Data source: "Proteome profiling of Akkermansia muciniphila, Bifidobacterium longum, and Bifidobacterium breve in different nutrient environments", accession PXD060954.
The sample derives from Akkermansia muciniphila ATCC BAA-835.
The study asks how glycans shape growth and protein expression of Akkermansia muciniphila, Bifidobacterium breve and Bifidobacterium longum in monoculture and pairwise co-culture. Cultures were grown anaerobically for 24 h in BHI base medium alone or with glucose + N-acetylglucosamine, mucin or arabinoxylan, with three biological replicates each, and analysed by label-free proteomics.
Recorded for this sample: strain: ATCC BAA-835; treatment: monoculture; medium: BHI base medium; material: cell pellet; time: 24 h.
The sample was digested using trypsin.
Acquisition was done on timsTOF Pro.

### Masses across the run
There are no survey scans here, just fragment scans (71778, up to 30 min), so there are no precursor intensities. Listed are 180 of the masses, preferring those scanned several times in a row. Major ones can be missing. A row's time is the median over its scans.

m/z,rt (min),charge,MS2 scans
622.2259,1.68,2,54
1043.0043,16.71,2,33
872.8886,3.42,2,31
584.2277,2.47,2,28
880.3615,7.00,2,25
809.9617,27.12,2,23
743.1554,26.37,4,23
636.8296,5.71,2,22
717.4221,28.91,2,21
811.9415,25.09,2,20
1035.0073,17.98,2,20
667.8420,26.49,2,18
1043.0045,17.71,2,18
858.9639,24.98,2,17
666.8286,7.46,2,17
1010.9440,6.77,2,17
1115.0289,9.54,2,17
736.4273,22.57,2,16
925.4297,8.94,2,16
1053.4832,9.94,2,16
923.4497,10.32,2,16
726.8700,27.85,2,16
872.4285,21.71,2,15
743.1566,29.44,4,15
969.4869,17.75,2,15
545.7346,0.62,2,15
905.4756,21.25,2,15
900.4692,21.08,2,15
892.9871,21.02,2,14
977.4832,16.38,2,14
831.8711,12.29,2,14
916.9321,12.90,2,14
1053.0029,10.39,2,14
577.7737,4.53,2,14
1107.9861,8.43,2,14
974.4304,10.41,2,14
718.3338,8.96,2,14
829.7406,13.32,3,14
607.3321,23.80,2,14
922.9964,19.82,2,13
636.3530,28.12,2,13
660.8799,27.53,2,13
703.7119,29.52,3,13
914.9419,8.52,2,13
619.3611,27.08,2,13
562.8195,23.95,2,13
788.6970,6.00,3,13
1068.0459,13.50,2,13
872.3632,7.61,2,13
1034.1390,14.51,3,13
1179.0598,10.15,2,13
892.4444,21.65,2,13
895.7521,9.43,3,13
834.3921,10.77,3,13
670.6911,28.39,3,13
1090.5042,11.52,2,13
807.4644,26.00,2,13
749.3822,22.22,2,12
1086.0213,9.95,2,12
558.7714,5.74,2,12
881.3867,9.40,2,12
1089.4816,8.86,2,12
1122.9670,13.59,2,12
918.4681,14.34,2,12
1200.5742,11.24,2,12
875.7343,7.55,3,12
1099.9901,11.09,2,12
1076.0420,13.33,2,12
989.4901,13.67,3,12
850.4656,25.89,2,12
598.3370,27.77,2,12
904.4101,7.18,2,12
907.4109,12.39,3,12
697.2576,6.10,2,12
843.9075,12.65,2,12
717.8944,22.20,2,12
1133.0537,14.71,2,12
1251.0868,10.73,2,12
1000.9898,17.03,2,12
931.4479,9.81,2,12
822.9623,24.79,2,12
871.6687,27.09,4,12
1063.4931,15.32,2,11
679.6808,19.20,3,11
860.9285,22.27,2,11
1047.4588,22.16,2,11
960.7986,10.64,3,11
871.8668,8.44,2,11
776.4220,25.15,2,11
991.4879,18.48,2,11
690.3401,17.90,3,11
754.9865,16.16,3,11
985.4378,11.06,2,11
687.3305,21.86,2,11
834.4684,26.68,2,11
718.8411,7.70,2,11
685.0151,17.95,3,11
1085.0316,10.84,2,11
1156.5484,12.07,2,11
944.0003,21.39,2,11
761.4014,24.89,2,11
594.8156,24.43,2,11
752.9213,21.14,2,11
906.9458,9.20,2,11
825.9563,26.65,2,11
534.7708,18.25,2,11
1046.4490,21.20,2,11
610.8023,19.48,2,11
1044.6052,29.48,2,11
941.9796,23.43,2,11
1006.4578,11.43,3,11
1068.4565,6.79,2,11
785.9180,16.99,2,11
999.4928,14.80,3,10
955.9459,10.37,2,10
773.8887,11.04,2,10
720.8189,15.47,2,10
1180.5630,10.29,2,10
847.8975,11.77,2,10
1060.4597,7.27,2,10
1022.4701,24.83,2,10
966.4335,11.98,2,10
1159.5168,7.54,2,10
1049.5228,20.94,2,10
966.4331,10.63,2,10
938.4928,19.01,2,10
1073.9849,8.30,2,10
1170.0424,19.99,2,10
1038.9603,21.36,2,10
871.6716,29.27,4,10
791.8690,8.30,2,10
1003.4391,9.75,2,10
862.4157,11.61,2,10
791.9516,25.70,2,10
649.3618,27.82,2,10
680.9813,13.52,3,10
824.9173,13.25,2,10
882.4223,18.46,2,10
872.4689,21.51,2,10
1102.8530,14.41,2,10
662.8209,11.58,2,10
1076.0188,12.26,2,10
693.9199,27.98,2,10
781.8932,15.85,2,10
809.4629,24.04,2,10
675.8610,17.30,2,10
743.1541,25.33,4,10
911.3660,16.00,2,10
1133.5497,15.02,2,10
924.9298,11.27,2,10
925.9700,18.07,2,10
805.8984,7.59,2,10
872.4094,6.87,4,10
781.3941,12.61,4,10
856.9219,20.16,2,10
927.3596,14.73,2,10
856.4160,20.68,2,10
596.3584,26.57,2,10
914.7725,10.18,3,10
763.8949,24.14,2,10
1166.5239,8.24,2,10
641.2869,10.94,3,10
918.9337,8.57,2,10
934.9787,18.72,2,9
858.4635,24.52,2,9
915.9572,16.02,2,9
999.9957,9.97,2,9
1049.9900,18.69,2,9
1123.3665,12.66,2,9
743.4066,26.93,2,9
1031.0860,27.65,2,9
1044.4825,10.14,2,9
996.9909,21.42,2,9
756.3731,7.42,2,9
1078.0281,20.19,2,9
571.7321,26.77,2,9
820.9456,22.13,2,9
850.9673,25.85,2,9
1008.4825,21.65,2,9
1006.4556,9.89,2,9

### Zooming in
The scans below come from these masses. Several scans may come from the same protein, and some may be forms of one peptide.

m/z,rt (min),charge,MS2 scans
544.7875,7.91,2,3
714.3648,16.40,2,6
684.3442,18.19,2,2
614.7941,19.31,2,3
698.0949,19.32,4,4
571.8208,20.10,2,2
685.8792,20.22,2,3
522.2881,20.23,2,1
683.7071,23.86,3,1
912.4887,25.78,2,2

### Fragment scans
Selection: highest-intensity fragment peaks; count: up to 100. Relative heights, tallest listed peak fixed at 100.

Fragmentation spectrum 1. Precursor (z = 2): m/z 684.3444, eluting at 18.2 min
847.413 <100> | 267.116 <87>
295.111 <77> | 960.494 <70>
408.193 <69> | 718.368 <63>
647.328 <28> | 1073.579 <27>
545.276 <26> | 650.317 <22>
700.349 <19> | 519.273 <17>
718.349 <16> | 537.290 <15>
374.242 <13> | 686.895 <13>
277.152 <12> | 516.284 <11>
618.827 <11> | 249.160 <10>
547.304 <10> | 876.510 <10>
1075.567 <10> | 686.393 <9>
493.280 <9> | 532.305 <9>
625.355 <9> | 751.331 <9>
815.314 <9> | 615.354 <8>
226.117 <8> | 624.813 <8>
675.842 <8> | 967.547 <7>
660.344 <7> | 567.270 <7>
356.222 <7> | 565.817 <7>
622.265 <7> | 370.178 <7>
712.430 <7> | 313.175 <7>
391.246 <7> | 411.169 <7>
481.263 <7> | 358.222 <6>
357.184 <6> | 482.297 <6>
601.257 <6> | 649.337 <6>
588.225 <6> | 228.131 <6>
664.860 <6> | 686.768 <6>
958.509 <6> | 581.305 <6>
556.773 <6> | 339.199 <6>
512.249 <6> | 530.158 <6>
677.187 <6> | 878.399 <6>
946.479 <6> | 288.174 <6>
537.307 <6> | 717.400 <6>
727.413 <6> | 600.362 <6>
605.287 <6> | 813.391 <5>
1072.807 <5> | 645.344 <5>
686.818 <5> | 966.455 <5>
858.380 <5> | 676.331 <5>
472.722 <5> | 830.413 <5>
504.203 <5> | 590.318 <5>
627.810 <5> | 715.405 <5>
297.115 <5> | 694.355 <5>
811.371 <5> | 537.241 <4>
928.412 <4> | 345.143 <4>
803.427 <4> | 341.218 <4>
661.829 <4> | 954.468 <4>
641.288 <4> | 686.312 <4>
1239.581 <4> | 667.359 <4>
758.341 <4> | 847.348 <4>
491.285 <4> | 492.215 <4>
Interpreted peaks: int(LN) = 228.13; int(YL-CO) = 249.16; a(2) = 267.12; int(YL) = 277.15; b(2) = 295.11; y(3) = 374.24; b(3) = 408.19; y(5) = 532.31; y(10)(2+) = 537.29; y(11)(2+) = 618.83; y(6) = 647.33; b(5) = 650.32; y(7)-H2O = 700.35; y(7) = 718.37; y(8) = 847.41; y(9) = 960.49; y(10) = 1073.58
Match: MYLLEADGTLNK, probability 99%

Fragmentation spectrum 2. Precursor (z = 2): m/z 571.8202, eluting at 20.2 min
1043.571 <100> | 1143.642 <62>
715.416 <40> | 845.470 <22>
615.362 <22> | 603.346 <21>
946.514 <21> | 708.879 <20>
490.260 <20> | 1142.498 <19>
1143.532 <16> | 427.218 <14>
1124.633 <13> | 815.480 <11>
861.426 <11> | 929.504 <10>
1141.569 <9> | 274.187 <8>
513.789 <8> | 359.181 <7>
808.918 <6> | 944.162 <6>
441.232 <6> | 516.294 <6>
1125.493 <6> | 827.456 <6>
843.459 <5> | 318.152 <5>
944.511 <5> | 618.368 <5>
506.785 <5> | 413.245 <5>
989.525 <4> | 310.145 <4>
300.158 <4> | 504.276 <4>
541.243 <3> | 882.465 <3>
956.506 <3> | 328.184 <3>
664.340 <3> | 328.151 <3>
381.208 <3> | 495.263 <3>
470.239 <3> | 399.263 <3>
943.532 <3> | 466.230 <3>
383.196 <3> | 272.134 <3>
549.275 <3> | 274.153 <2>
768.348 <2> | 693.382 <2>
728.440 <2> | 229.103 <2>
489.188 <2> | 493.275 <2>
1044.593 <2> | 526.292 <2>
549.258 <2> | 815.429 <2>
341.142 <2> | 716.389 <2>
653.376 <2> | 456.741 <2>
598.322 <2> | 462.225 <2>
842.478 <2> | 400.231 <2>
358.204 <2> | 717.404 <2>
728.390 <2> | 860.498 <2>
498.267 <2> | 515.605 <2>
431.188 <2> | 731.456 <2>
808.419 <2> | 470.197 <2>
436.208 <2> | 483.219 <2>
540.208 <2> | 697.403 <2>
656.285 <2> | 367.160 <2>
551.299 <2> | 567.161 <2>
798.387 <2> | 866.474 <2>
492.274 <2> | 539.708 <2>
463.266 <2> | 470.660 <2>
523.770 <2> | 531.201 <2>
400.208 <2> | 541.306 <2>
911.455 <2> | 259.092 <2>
Interpreted peaks: y(2) = 274.19; int(PTE) = 328.15; b(4) = 427.22; int(PTEL) = 441.23; y(4) = 490.26; y(5) = 603.35; b(6) = 653.38; y(7)-H2O = 827.46; y(7) = 845.47; y(8)-NH3 = 929.50; y(8) = 946.51; y(9) = 1043.57
Match: VPTELISEVR, probability 99%

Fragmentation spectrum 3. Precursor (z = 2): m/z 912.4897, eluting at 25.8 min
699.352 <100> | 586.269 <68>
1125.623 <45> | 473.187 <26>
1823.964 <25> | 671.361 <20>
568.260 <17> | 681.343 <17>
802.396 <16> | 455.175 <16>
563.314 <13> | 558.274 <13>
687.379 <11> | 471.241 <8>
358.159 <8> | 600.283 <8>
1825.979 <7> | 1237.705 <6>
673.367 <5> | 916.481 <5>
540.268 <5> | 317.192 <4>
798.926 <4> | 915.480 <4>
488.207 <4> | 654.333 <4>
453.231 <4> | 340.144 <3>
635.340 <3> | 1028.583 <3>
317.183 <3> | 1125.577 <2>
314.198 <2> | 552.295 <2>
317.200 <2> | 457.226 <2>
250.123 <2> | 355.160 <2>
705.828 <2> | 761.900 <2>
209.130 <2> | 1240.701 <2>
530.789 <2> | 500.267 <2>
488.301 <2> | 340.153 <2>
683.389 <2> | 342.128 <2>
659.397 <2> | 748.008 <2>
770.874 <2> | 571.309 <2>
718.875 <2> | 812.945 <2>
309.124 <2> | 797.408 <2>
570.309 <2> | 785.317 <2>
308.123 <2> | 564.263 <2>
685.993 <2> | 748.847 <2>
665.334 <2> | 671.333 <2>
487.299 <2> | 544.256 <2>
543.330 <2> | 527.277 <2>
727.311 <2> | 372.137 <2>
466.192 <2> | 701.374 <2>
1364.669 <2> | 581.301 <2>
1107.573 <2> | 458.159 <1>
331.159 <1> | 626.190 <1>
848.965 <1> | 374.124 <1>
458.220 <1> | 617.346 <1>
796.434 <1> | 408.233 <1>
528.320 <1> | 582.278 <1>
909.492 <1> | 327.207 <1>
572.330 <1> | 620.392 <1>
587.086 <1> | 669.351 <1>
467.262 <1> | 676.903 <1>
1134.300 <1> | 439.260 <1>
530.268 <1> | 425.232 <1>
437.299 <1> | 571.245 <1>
Interpreted peaks: y(3) = 317.19; b(3)-H2O = 340.15; b(3) = 358.16; b(4)-H2O = 455.18; int(VEDL) = 457.23; int(EDLL) = 471.24; b(4) = 473.19; y(5) = 487.30; a(5) = 558.27; y(11)(2+) = 563.31; b(5)-H2O = 568.26; b(5) = 586.27; a(6) = 671.36; b(6)-H2O = 681.34; y(7) = 687.38; b(6) = 699.35; y(8) = 802.40; b(8) = 909.49; y(9) = 915.48; y(10) = 1028.58; y(11) = 1125.62; p = 1823.96
Match: EVEDLLPLLDAEAVAAR, probability 99%

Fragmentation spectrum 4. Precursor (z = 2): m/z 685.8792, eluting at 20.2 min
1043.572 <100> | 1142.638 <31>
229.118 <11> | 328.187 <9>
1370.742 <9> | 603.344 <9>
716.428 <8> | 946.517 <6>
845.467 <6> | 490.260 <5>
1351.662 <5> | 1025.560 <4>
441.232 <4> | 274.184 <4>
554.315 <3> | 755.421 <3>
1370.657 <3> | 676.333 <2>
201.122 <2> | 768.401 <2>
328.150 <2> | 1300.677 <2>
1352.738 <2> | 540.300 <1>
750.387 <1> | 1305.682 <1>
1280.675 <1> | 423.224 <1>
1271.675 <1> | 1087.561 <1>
Relative to scan 2, this peptide measures about 228.12 Da heavier. The peaks in common include scan 2's y(2), y(4), y(5), y(7), y(8) and y(9).
Interpreted peaks: a(2) = 201.12; b(2) = 229.12; y(2) = 274.18; int(PTE) = 328.15; b(3) = 328.19; int(PTEL) = 441.23; y(4) = 490.26; int(PTELI) = 554.32; y(5) = 603.34; y(6) = 716.43; b(7) = 768.40; y(7) = 845.47; y(8) = 946.52; y(9)-H2O = 1025.56; y(9) = 1043.57; y(10) = 1142.64; y(11) = 1271.68; p = 1370.74
Match: VEVPTELISEVR, probability 99%

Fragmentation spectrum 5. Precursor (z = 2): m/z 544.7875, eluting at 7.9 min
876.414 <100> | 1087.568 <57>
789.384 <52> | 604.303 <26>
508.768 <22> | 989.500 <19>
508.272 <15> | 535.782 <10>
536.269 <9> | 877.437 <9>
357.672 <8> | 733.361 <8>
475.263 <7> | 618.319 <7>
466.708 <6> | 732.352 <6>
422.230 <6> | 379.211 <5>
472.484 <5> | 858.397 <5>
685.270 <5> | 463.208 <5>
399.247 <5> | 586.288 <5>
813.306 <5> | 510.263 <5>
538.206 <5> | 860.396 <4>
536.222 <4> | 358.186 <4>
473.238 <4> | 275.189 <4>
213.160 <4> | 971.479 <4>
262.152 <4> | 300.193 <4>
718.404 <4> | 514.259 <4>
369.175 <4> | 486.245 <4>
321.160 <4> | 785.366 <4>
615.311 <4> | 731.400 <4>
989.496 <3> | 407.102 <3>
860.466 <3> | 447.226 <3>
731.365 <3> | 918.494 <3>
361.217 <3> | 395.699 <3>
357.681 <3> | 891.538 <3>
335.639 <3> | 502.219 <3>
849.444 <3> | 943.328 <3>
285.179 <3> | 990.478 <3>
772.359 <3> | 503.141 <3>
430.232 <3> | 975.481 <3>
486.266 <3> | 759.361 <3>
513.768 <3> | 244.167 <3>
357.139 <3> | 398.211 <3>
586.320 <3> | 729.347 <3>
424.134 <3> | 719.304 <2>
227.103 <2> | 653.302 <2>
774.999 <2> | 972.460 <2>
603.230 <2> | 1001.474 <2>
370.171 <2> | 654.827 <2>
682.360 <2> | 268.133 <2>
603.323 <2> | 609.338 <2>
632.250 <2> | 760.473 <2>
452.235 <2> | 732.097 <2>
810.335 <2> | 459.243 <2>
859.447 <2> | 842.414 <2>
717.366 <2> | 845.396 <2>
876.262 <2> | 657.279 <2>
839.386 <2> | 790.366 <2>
Interpreted peaks: b(2) = 213.16; b(3) = 300.19; y(6)-H2O(2+) = 357.68; y(3) = 361.22; y(4) = 475.26; y(9)-H2O(2+) = 486.25; p-H2O(2+) = 535.78; p-NH3(2+) = 536.27; y(5)-H2O = 586.29; y(5) = 604.30; y(6) = 732.35; y(7)-NH3 = 772.36; y(7) = 789.38; y(8)-H2O = 858.40; y(8) = 876.41; y(9)-H2O = 971.48; y(9)-NH3 = 972.46; y(9) = 989.50
Match: VLSGQENSVR, probability 99%

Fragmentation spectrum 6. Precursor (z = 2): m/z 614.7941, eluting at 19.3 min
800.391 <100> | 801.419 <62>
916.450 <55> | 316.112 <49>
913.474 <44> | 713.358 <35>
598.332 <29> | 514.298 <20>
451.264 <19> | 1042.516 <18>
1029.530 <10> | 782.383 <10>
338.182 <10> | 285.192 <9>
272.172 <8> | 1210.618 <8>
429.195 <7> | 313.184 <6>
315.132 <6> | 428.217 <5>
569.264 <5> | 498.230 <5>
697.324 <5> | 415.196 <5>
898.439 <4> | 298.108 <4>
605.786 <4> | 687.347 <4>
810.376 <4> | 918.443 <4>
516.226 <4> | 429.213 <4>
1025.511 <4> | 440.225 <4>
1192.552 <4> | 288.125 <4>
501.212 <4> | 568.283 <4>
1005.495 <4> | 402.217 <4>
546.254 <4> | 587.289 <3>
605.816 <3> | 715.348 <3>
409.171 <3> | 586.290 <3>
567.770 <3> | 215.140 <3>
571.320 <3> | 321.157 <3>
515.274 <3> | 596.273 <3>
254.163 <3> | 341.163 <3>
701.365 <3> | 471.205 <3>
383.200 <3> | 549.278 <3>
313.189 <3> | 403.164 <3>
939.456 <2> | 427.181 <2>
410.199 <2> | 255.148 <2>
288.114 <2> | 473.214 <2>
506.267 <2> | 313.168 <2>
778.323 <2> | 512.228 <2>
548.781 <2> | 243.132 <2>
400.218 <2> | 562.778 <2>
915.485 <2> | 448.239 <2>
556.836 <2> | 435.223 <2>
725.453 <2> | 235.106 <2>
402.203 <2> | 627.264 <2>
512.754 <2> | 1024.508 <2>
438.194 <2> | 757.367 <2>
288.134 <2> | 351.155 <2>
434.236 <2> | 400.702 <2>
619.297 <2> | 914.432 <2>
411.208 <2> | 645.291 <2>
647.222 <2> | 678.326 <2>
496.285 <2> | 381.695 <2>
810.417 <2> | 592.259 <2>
Interpreted peaks: int(EL-CO) = 215.14; int(EL) = 243.13; b(3) = 316.11; y(2)-NH3 = 321.16; y(2) = 338.18; y(6)(2+) = 400.70; b(4) = 429.20; y(3)-NH3 = 434.24; y(7)-H2O(2+) = 448.24; y(3) = 451.26; y(8)-H2O(2+) = 512.75; b(5) = 516.23; y(4) = 598.33; p-H2O(2+) = 605.79; y(5) = 713.36; b(7) = 778.32; y(6)-H2O = 782.38; y(6) = 800.39; y(7) = 913.47; y(8)-H2O = 1024.51; y(8) = 1042.52
Match: DAELSDFIYR, probability 99%
Looks chimeric with: AGALDWTLEPR (2+, m/z 614.82): y(2) = 272.17; b(4) = 313.18; y(4) = 514.30; y(6) = 801.42; y(7) = 916.45; y(8) = 1029.53

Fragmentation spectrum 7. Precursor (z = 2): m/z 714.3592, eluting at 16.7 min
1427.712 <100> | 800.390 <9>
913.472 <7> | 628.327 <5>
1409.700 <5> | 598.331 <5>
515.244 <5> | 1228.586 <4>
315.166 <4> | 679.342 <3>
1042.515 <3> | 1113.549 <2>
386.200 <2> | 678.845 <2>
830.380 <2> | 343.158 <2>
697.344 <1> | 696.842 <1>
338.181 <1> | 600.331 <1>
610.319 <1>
Relative to scan 6, this peptide measures about 199.13 Da heavier. Shared peaks include scan 6's y(2), y(4), y(6), y(7) and y(8). Shifted by that mass: that scan's b(3) to 515.24 (b(5) here), b(4) to 628.33 (b(6) here).
Interpreted peaks: b(3) = 315.17; y(2) = 338.18; b(4) = 386.20; b(5) = 515.24; y(4) = 598.33; a(6) = 600.33; b(6)-H2O = 610.32; b(6) = 628.33; y(11)(2+) = 678.85; b(7)-H2O = 697.34; y(6) = 800.39; b(8) = 830.38; y(7) = 913.47; y(8) = 1042.52; y(9) = 1113.55; y(10) = 1228.59; p = 1427.71
Match: AKDAELSDFIYR, probability 99%

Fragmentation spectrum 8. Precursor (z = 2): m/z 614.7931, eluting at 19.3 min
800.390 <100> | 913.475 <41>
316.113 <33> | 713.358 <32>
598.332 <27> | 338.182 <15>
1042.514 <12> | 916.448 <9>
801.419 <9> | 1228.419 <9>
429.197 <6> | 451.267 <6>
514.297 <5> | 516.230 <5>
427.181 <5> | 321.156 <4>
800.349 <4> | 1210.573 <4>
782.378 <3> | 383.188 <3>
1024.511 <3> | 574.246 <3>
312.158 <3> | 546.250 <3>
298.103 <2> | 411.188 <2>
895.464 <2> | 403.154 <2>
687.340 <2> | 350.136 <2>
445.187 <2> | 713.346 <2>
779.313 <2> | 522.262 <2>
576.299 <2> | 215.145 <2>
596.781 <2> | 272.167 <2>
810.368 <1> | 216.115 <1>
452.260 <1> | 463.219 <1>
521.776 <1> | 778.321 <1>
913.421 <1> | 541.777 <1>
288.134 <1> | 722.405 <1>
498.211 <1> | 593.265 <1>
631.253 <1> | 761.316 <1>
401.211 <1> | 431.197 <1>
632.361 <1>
The same precursor as scan 6 and at about the same time. Recurring here: scan 6's b(7), y(2), y(3), y(4), y(5), y(6), y(7) and y(8).
Interpreted peaks: b(3)-H2O = 298.10; b(3) = 316.11; y(2)-NH3 = 321.16; y(2) = 338.18; int(SDF) = 350.14; b(4)-H2O = 411.19; b(4) = 429.20; y(3) = 451.27; int(LSDF) = 463.22; b(5)-H2O = 498.21; b(5) = 516.23; y(4) = 598.33; b(6) = 631.25; y(5) = 713.36; b(7) = 778.32; y(6)-H2O = 782.38; y(6) = 800.39; y(7)-H2O = 895.46; y(7) = 913.48; y(8)-H2O = 1024.51; y(8) = 1042.51
Match: DAELSDFIYR, probability 99%
Looks chimeric with: AGALDWTLEPR (2+, m/z 614.82): y(3) = 401.21; y(4) = 514.30; y(6) = 801.42; y(7) = 916.45

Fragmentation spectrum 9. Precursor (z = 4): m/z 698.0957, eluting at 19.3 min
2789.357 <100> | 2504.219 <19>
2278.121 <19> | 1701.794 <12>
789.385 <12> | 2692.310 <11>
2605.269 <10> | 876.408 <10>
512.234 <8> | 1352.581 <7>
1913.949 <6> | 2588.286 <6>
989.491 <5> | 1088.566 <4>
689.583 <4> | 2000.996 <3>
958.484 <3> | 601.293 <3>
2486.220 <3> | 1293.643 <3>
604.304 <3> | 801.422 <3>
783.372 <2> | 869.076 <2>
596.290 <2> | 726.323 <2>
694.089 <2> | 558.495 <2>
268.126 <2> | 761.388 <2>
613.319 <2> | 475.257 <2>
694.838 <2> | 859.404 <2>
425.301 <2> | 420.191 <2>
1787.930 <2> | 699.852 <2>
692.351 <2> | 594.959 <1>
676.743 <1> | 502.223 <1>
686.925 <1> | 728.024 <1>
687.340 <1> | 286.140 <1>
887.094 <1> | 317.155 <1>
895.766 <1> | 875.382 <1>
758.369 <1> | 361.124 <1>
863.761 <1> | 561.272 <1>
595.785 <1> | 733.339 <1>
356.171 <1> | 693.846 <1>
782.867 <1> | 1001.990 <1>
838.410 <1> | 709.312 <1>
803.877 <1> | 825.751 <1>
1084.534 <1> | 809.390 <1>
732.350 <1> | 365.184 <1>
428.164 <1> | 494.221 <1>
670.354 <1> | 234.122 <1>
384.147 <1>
Compared with scan 5, this peptide measures about 1700.79 Da heavier. Shared peaks include that scan's y(4), y(5), y(6), y(7), y(8) and y(9). Shifted by that mass: that scan's b(2) to 1913.95 (b(16) here), b(3) to 2001.00 (b(17) here).
Interpreted peaks: b(3)-H2O = 268.13; b(3) = 286.14; b(4)-H2O = 365.18; y(4) = 475.26; b(5)-H2O = 494.22; b(9)(2+) = 502.22; b(5) = 512.23; y(5) = 604.30; y(11)(2+) = 613.32; p-NH3(4+) = 693.85; b(12)(2+) = 726.32; y(6) = 732.35; b(13)(2+) = 782.87; y(7) = 789.39; y(8)-NH3 = 859.40; b(8) = 875.38; y(8) = 876.41; y(9) = 989.49; b(19)-H2O(2+) = 1084.53; y(10) = 1088.57; b(11) = 1352.58; b(14) = 1701.79; b(16) = 1913.95; b(17) = 2001.00; y(19) = 2278.12; y(21)-H2O = 2486.22; y(21) = 2504.22; y(22)-NH3 = 2588.29; y(22) = 2605.27; y(23) = 2692.31; p = 2789.36
Match: PSTPEPHEQWYVLHVLSGQENSVR, probability 99%

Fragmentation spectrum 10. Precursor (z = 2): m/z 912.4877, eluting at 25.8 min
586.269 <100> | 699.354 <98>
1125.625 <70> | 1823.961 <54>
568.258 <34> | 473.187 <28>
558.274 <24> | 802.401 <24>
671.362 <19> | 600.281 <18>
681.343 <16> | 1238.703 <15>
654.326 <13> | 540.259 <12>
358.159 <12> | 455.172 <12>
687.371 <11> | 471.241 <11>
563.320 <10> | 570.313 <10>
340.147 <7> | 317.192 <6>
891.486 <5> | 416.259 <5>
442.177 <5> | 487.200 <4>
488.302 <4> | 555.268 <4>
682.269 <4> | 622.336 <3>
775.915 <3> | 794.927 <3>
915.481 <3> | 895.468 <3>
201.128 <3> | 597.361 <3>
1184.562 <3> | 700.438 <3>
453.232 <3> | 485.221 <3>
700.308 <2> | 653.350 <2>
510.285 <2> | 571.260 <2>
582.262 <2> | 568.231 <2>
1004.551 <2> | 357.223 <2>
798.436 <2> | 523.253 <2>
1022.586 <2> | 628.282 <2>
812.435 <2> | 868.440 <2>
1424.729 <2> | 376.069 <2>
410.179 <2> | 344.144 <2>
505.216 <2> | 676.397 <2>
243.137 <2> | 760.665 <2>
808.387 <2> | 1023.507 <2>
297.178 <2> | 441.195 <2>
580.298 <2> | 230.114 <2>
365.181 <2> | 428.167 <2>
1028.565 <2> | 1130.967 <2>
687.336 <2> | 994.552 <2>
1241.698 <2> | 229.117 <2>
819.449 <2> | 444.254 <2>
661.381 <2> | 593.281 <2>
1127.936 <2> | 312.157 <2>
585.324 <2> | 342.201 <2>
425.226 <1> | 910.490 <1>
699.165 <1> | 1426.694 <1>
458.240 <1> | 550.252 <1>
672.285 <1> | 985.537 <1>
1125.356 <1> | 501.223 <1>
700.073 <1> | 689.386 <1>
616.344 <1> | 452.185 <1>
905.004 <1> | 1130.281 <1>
Same precursor as scan 3 and at about the same time. Shared peaks include that scan's b(6), y(3), y(7), y(8), y(9), y(10), y(11) and y(11)(2+).
Interpreted peaks: b(2) = 229.12; y(3) = 317.19; b(3)-H2O = 340.15; int(DLL) = 342.20; int(VED) = 344.14; b(3) = 358.16; y(4) = 416.26; b(4)-H2O = 455.17; y(9)(2+) = 458.24; int(EDLL) = 471.24; b(4) = 473.19; a(5) = 558.27; y(11)(2+) = 563.32; b(5)-H2O = 568.26; b(5) = 586.27; y(6) = 616.34; a(6) = 671.36; y(13)(2+) = 676.40; b(6)-H2O = 681.34; y(7) = 687.37; b(6) = 699.35; y(15)(2+) = 798.44; y(8) = 802.40; b(8)-H2O = 891.49; y(9) = 915.48; b(9)-H2O = 1004.55; b(9) = 1022.59; y(10) = 1028.57; y(11) = 1125.63; y(12) = 1238.70; p = 1823.96
Match: EVEDLLPLLDAEAVAAR, probability 99%

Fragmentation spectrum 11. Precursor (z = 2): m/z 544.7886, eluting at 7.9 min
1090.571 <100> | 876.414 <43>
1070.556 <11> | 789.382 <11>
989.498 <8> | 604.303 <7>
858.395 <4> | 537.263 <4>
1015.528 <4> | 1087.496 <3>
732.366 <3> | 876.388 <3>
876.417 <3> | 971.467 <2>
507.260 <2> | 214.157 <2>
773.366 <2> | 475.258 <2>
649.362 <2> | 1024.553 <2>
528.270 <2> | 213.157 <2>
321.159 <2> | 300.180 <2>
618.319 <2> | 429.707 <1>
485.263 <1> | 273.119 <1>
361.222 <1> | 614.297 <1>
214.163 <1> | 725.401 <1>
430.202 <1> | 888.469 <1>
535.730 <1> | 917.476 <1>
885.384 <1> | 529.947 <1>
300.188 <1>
The same precursor as scan 5 and at about the same time. Shared peaks include that scan's b(3), y(3), y(4), y(5), y(6), y(7), y(8) and y(9).
Interpreted peaks: b(2) = 213.16; b(3) = 300.19; y(3) = 361.22; y(8)-H2O(2+) = 429.71; y(8)-NH3(2+) = 430.20; y(4) = 475.26; b(5) = 485.26; y(5) = 604.30; y(6) = 732.37; y(7) = 789.38; y(8)-H2O = 858.40; y(8) = 876.42; y(9) = 989.50
Match: VLSGQENSVR, probability 99%

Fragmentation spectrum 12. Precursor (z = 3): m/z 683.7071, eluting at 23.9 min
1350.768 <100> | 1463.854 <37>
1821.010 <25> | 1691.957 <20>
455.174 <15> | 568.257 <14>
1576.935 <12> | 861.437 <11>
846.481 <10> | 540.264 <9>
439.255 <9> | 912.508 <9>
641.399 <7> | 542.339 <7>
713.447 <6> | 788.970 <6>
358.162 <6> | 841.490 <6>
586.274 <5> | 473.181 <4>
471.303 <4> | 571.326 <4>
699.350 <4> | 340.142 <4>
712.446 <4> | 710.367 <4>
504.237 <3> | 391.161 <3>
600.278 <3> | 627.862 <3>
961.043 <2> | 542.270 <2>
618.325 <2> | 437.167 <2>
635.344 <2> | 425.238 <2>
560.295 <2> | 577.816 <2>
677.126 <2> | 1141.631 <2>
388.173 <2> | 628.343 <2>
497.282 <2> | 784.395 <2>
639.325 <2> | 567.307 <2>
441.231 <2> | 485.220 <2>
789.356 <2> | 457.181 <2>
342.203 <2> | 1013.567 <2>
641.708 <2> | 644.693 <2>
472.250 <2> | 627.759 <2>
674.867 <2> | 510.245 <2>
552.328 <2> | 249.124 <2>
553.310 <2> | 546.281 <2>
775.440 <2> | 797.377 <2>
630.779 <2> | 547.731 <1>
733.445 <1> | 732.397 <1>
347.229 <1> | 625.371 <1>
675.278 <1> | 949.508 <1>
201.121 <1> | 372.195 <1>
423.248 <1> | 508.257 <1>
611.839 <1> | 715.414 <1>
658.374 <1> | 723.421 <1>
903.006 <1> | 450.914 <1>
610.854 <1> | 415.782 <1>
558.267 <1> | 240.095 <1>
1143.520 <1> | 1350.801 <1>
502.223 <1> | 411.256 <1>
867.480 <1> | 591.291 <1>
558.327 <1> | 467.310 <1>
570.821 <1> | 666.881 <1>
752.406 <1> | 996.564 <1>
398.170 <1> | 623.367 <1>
Compared with scan 3, the neutral mass is about 225.13 Da heavier. Recurring here: scan 3's b(3), b(4), b(5) and b(6). Moved by the same mass: that scan's y(3) to 542.34 (y(5) here), y(5) to 712.45 (y(7) here), y(11) to 1350.77 (y(13) here).
Interpreted peaks: a(2) = 201.12; int(DLL) = 342.20; b(3) = 358.16; int(DLLP) = 439.26; b(4)-H2O = 455.17; y(4) = 471.30; b(4) = 473.18; y(5) = 542.34; b(5)-H2O = 568.26; y(11)(2+) = 570.82; b(5) = 586.27; y(6) = 641.40; y(13)-H2O(2+) = 666.88; b(6) = 699.35; y(7) = 712.45; y(14)-H2O(2+) = 723.42; y(15)(2+) = 788.97; y(8) = 841.49; y(16)(2+) = 846.48; y(13) = 1350.77; y(14) = 1463.85; y(15) = 1576.94; y(16) = 1691.96; y(17) = 1821.01
Match: EVEDLLPLLDAEAVAARPK, probability 90%

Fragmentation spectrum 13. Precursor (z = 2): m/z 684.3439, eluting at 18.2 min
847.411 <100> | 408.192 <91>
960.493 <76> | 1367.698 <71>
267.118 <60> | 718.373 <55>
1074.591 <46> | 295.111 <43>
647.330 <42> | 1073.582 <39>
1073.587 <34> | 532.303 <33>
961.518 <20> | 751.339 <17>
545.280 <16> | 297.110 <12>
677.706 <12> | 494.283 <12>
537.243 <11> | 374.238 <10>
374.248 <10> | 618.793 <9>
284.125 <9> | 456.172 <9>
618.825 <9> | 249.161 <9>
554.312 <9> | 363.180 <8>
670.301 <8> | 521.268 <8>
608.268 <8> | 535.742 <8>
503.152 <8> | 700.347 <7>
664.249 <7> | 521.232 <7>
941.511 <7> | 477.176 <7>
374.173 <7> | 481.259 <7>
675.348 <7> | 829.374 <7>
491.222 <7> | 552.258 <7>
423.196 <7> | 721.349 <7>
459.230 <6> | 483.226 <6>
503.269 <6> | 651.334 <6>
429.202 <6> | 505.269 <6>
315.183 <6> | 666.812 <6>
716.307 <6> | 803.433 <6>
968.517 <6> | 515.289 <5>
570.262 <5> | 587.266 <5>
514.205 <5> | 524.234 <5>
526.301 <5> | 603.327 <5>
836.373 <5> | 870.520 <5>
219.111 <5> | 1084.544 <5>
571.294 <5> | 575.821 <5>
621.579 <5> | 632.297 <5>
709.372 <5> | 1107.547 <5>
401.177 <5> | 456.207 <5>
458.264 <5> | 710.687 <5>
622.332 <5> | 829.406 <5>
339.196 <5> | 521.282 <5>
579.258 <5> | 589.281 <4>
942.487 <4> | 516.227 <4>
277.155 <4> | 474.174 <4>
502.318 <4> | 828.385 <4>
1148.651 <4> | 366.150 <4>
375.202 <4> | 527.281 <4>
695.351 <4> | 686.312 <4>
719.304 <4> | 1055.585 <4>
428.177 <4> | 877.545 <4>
The same precursor as scan 1 and at about the same time. Shared peaks include scan 1's y(3), y(5), y(6), y(7), y(8), y(9), y(10) and y(11)(2+).
Interpreted peaks: a(2) = 267.12; int(YL) = 277.16; b(2) = 295.11; y(3) = 374.24; b(3) = 408.19; y(4)-NH3 = 458.26; b(4)-H2O = 503.27; y(5)-NH3 = 515.29; b(4) = 521.28; y(5) = 532.30; y(11)(2+) = 618.83; y(6) = 647.33; p-H2O(2+) = 675.35; y(7) = 718.37; b(6) = 721.35; y(8)-H2O = 829.41; b(7) = 836.37; y(8) = 847.41; y(9)-H2O = 942.49; y(9) = 960.49; y(10)-H2O = 1055.59; y(10) = 1073.58; y(10) M+1 = 1074.59; b(10) = 1107.55
Match: MYLLEADGTLNK, probability 99%

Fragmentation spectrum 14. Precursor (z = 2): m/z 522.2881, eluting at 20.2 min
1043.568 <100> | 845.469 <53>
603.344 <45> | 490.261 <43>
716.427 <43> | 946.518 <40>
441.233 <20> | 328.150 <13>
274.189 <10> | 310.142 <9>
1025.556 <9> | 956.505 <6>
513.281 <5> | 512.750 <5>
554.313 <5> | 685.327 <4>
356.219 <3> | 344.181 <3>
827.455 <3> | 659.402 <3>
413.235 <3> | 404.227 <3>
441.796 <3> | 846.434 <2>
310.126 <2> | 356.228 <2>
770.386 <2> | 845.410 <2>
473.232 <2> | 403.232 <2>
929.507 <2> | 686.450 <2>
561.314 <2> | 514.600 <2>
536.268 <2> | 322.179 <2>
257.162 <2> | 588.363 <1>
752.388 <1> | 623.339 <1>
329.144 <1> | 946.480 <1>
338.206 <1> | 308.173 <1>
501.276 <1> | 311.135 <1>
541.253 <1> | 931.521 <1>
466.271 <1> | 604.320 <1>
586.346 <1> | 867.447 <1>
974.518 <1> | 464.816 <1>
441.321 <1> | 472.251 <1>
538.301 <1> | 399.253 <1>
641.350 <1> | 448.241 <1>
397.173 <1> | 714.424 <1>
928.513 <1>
Relative to scan 2, the neutral mass is about 99.06 Da lighter. Shared peaks include scan 2's y(2), y(4), y(5), y(7) and y(8). Moved by the same mass: scan 2's b(4) to 328.15 (b(3) here), b(6) to 554.31 (b(5) here).
Interpreted peaks: y(2)-NH3 = 257.16; y(2) = 274.19; b(3)-H2O = 310.14; b(3) = 328.15; int(ELI-H2O) = 338.21; int(TEL) = 344.18; int(ELI) = 356.22; y(3) = 403.23; a(4) = 413.24; b(4) = 441.23; y(4)-H2O = 472.25; y(4)-NH3 = 473.23; y(4) = 490.26; p-H2O(2+) = 513.28; b(5) = 554.31; y(5) = 603.34; b(6)-H2O = 623.34; b(6) = 641.35; y(6) = 716.43; b(7)-H2O = 752.39; b(7) = 770.39; y(7)-H2O = 827.46; y(7) = 845.47; y(8)-H2O = 928.51; y(8) = 946.52; p = 1043.57
Match: PTELISEVR, probability 99%

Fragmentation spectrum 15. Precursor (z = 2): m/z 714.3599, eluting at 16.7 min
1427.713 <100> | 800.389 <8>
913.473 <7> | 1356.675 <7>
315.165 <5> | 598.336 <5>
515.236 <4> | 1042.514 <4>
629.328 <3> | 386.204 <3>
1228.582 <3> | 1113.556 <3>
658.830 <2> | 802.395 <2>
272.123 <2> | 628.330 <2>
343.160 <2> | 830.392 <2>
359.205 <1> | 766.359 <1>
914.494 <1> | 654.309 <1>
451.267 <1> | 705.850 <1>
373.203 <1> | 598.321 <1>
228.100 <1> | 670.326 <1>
Same precursor as scan 7 and at about the same time. Shared peaks include that scan's b(6), b(8), y(4), y(6), y(7), y(8), y(9) and y(10).
Interpreted peaks: b(3) = 315.17; b(4) = 386.20; y(3) = 451.27; b(5) = 515.24; y(4) = 598.34; b(6) = 628.33; y(11)-NH3(2+) = 670.33; p-NH3(2+) = 705.85; y(6) = 800.39; a(8) = 802.40; b(8) = 830.39; y(7) = 913.47; y(8) = 1042.51; y(9) = 1113.56; y(10) = 1228.58; y(11) = 1356.68; p = 1427.71
Match: AKDAELSDFIYR, probability 99%

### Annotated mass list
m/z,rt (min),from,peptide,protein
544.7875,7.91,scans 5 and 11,VLSGQENSVR,nusG
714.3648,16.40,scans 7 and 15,AKDAELSDFIYR,nusG
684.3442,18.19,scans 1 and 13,MYLLEADGTLNK,nusG
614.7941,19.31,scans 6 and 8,DAELSDFIYR,nusG
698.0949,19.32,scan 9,PSTPEPHEQWYVLHVLSGQENSVR,nusG
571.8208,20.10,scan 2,VPTELISEVR,nusG
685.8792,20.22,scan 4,VEVPTELISEVR,nusG
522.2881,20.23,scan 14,PTELISEVR,nusG
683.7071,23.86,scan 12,EVEDLLPLLDAEAVAARPK,nusG
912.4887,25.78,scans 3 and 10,EVEDLLPLLDAEAVAAR,nusG

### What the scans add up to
- Scans 1, 2, 3, 4, 5, 6, 7, 8, 9, 10, 11, 12, 13, 14 and 15: 10 peptides of Transcription termination/antitermination protein NusG (nusG, B2UQY7). These scans cover residues 2-25, 32-55, 75-86 and 115-133 of its 189 residues.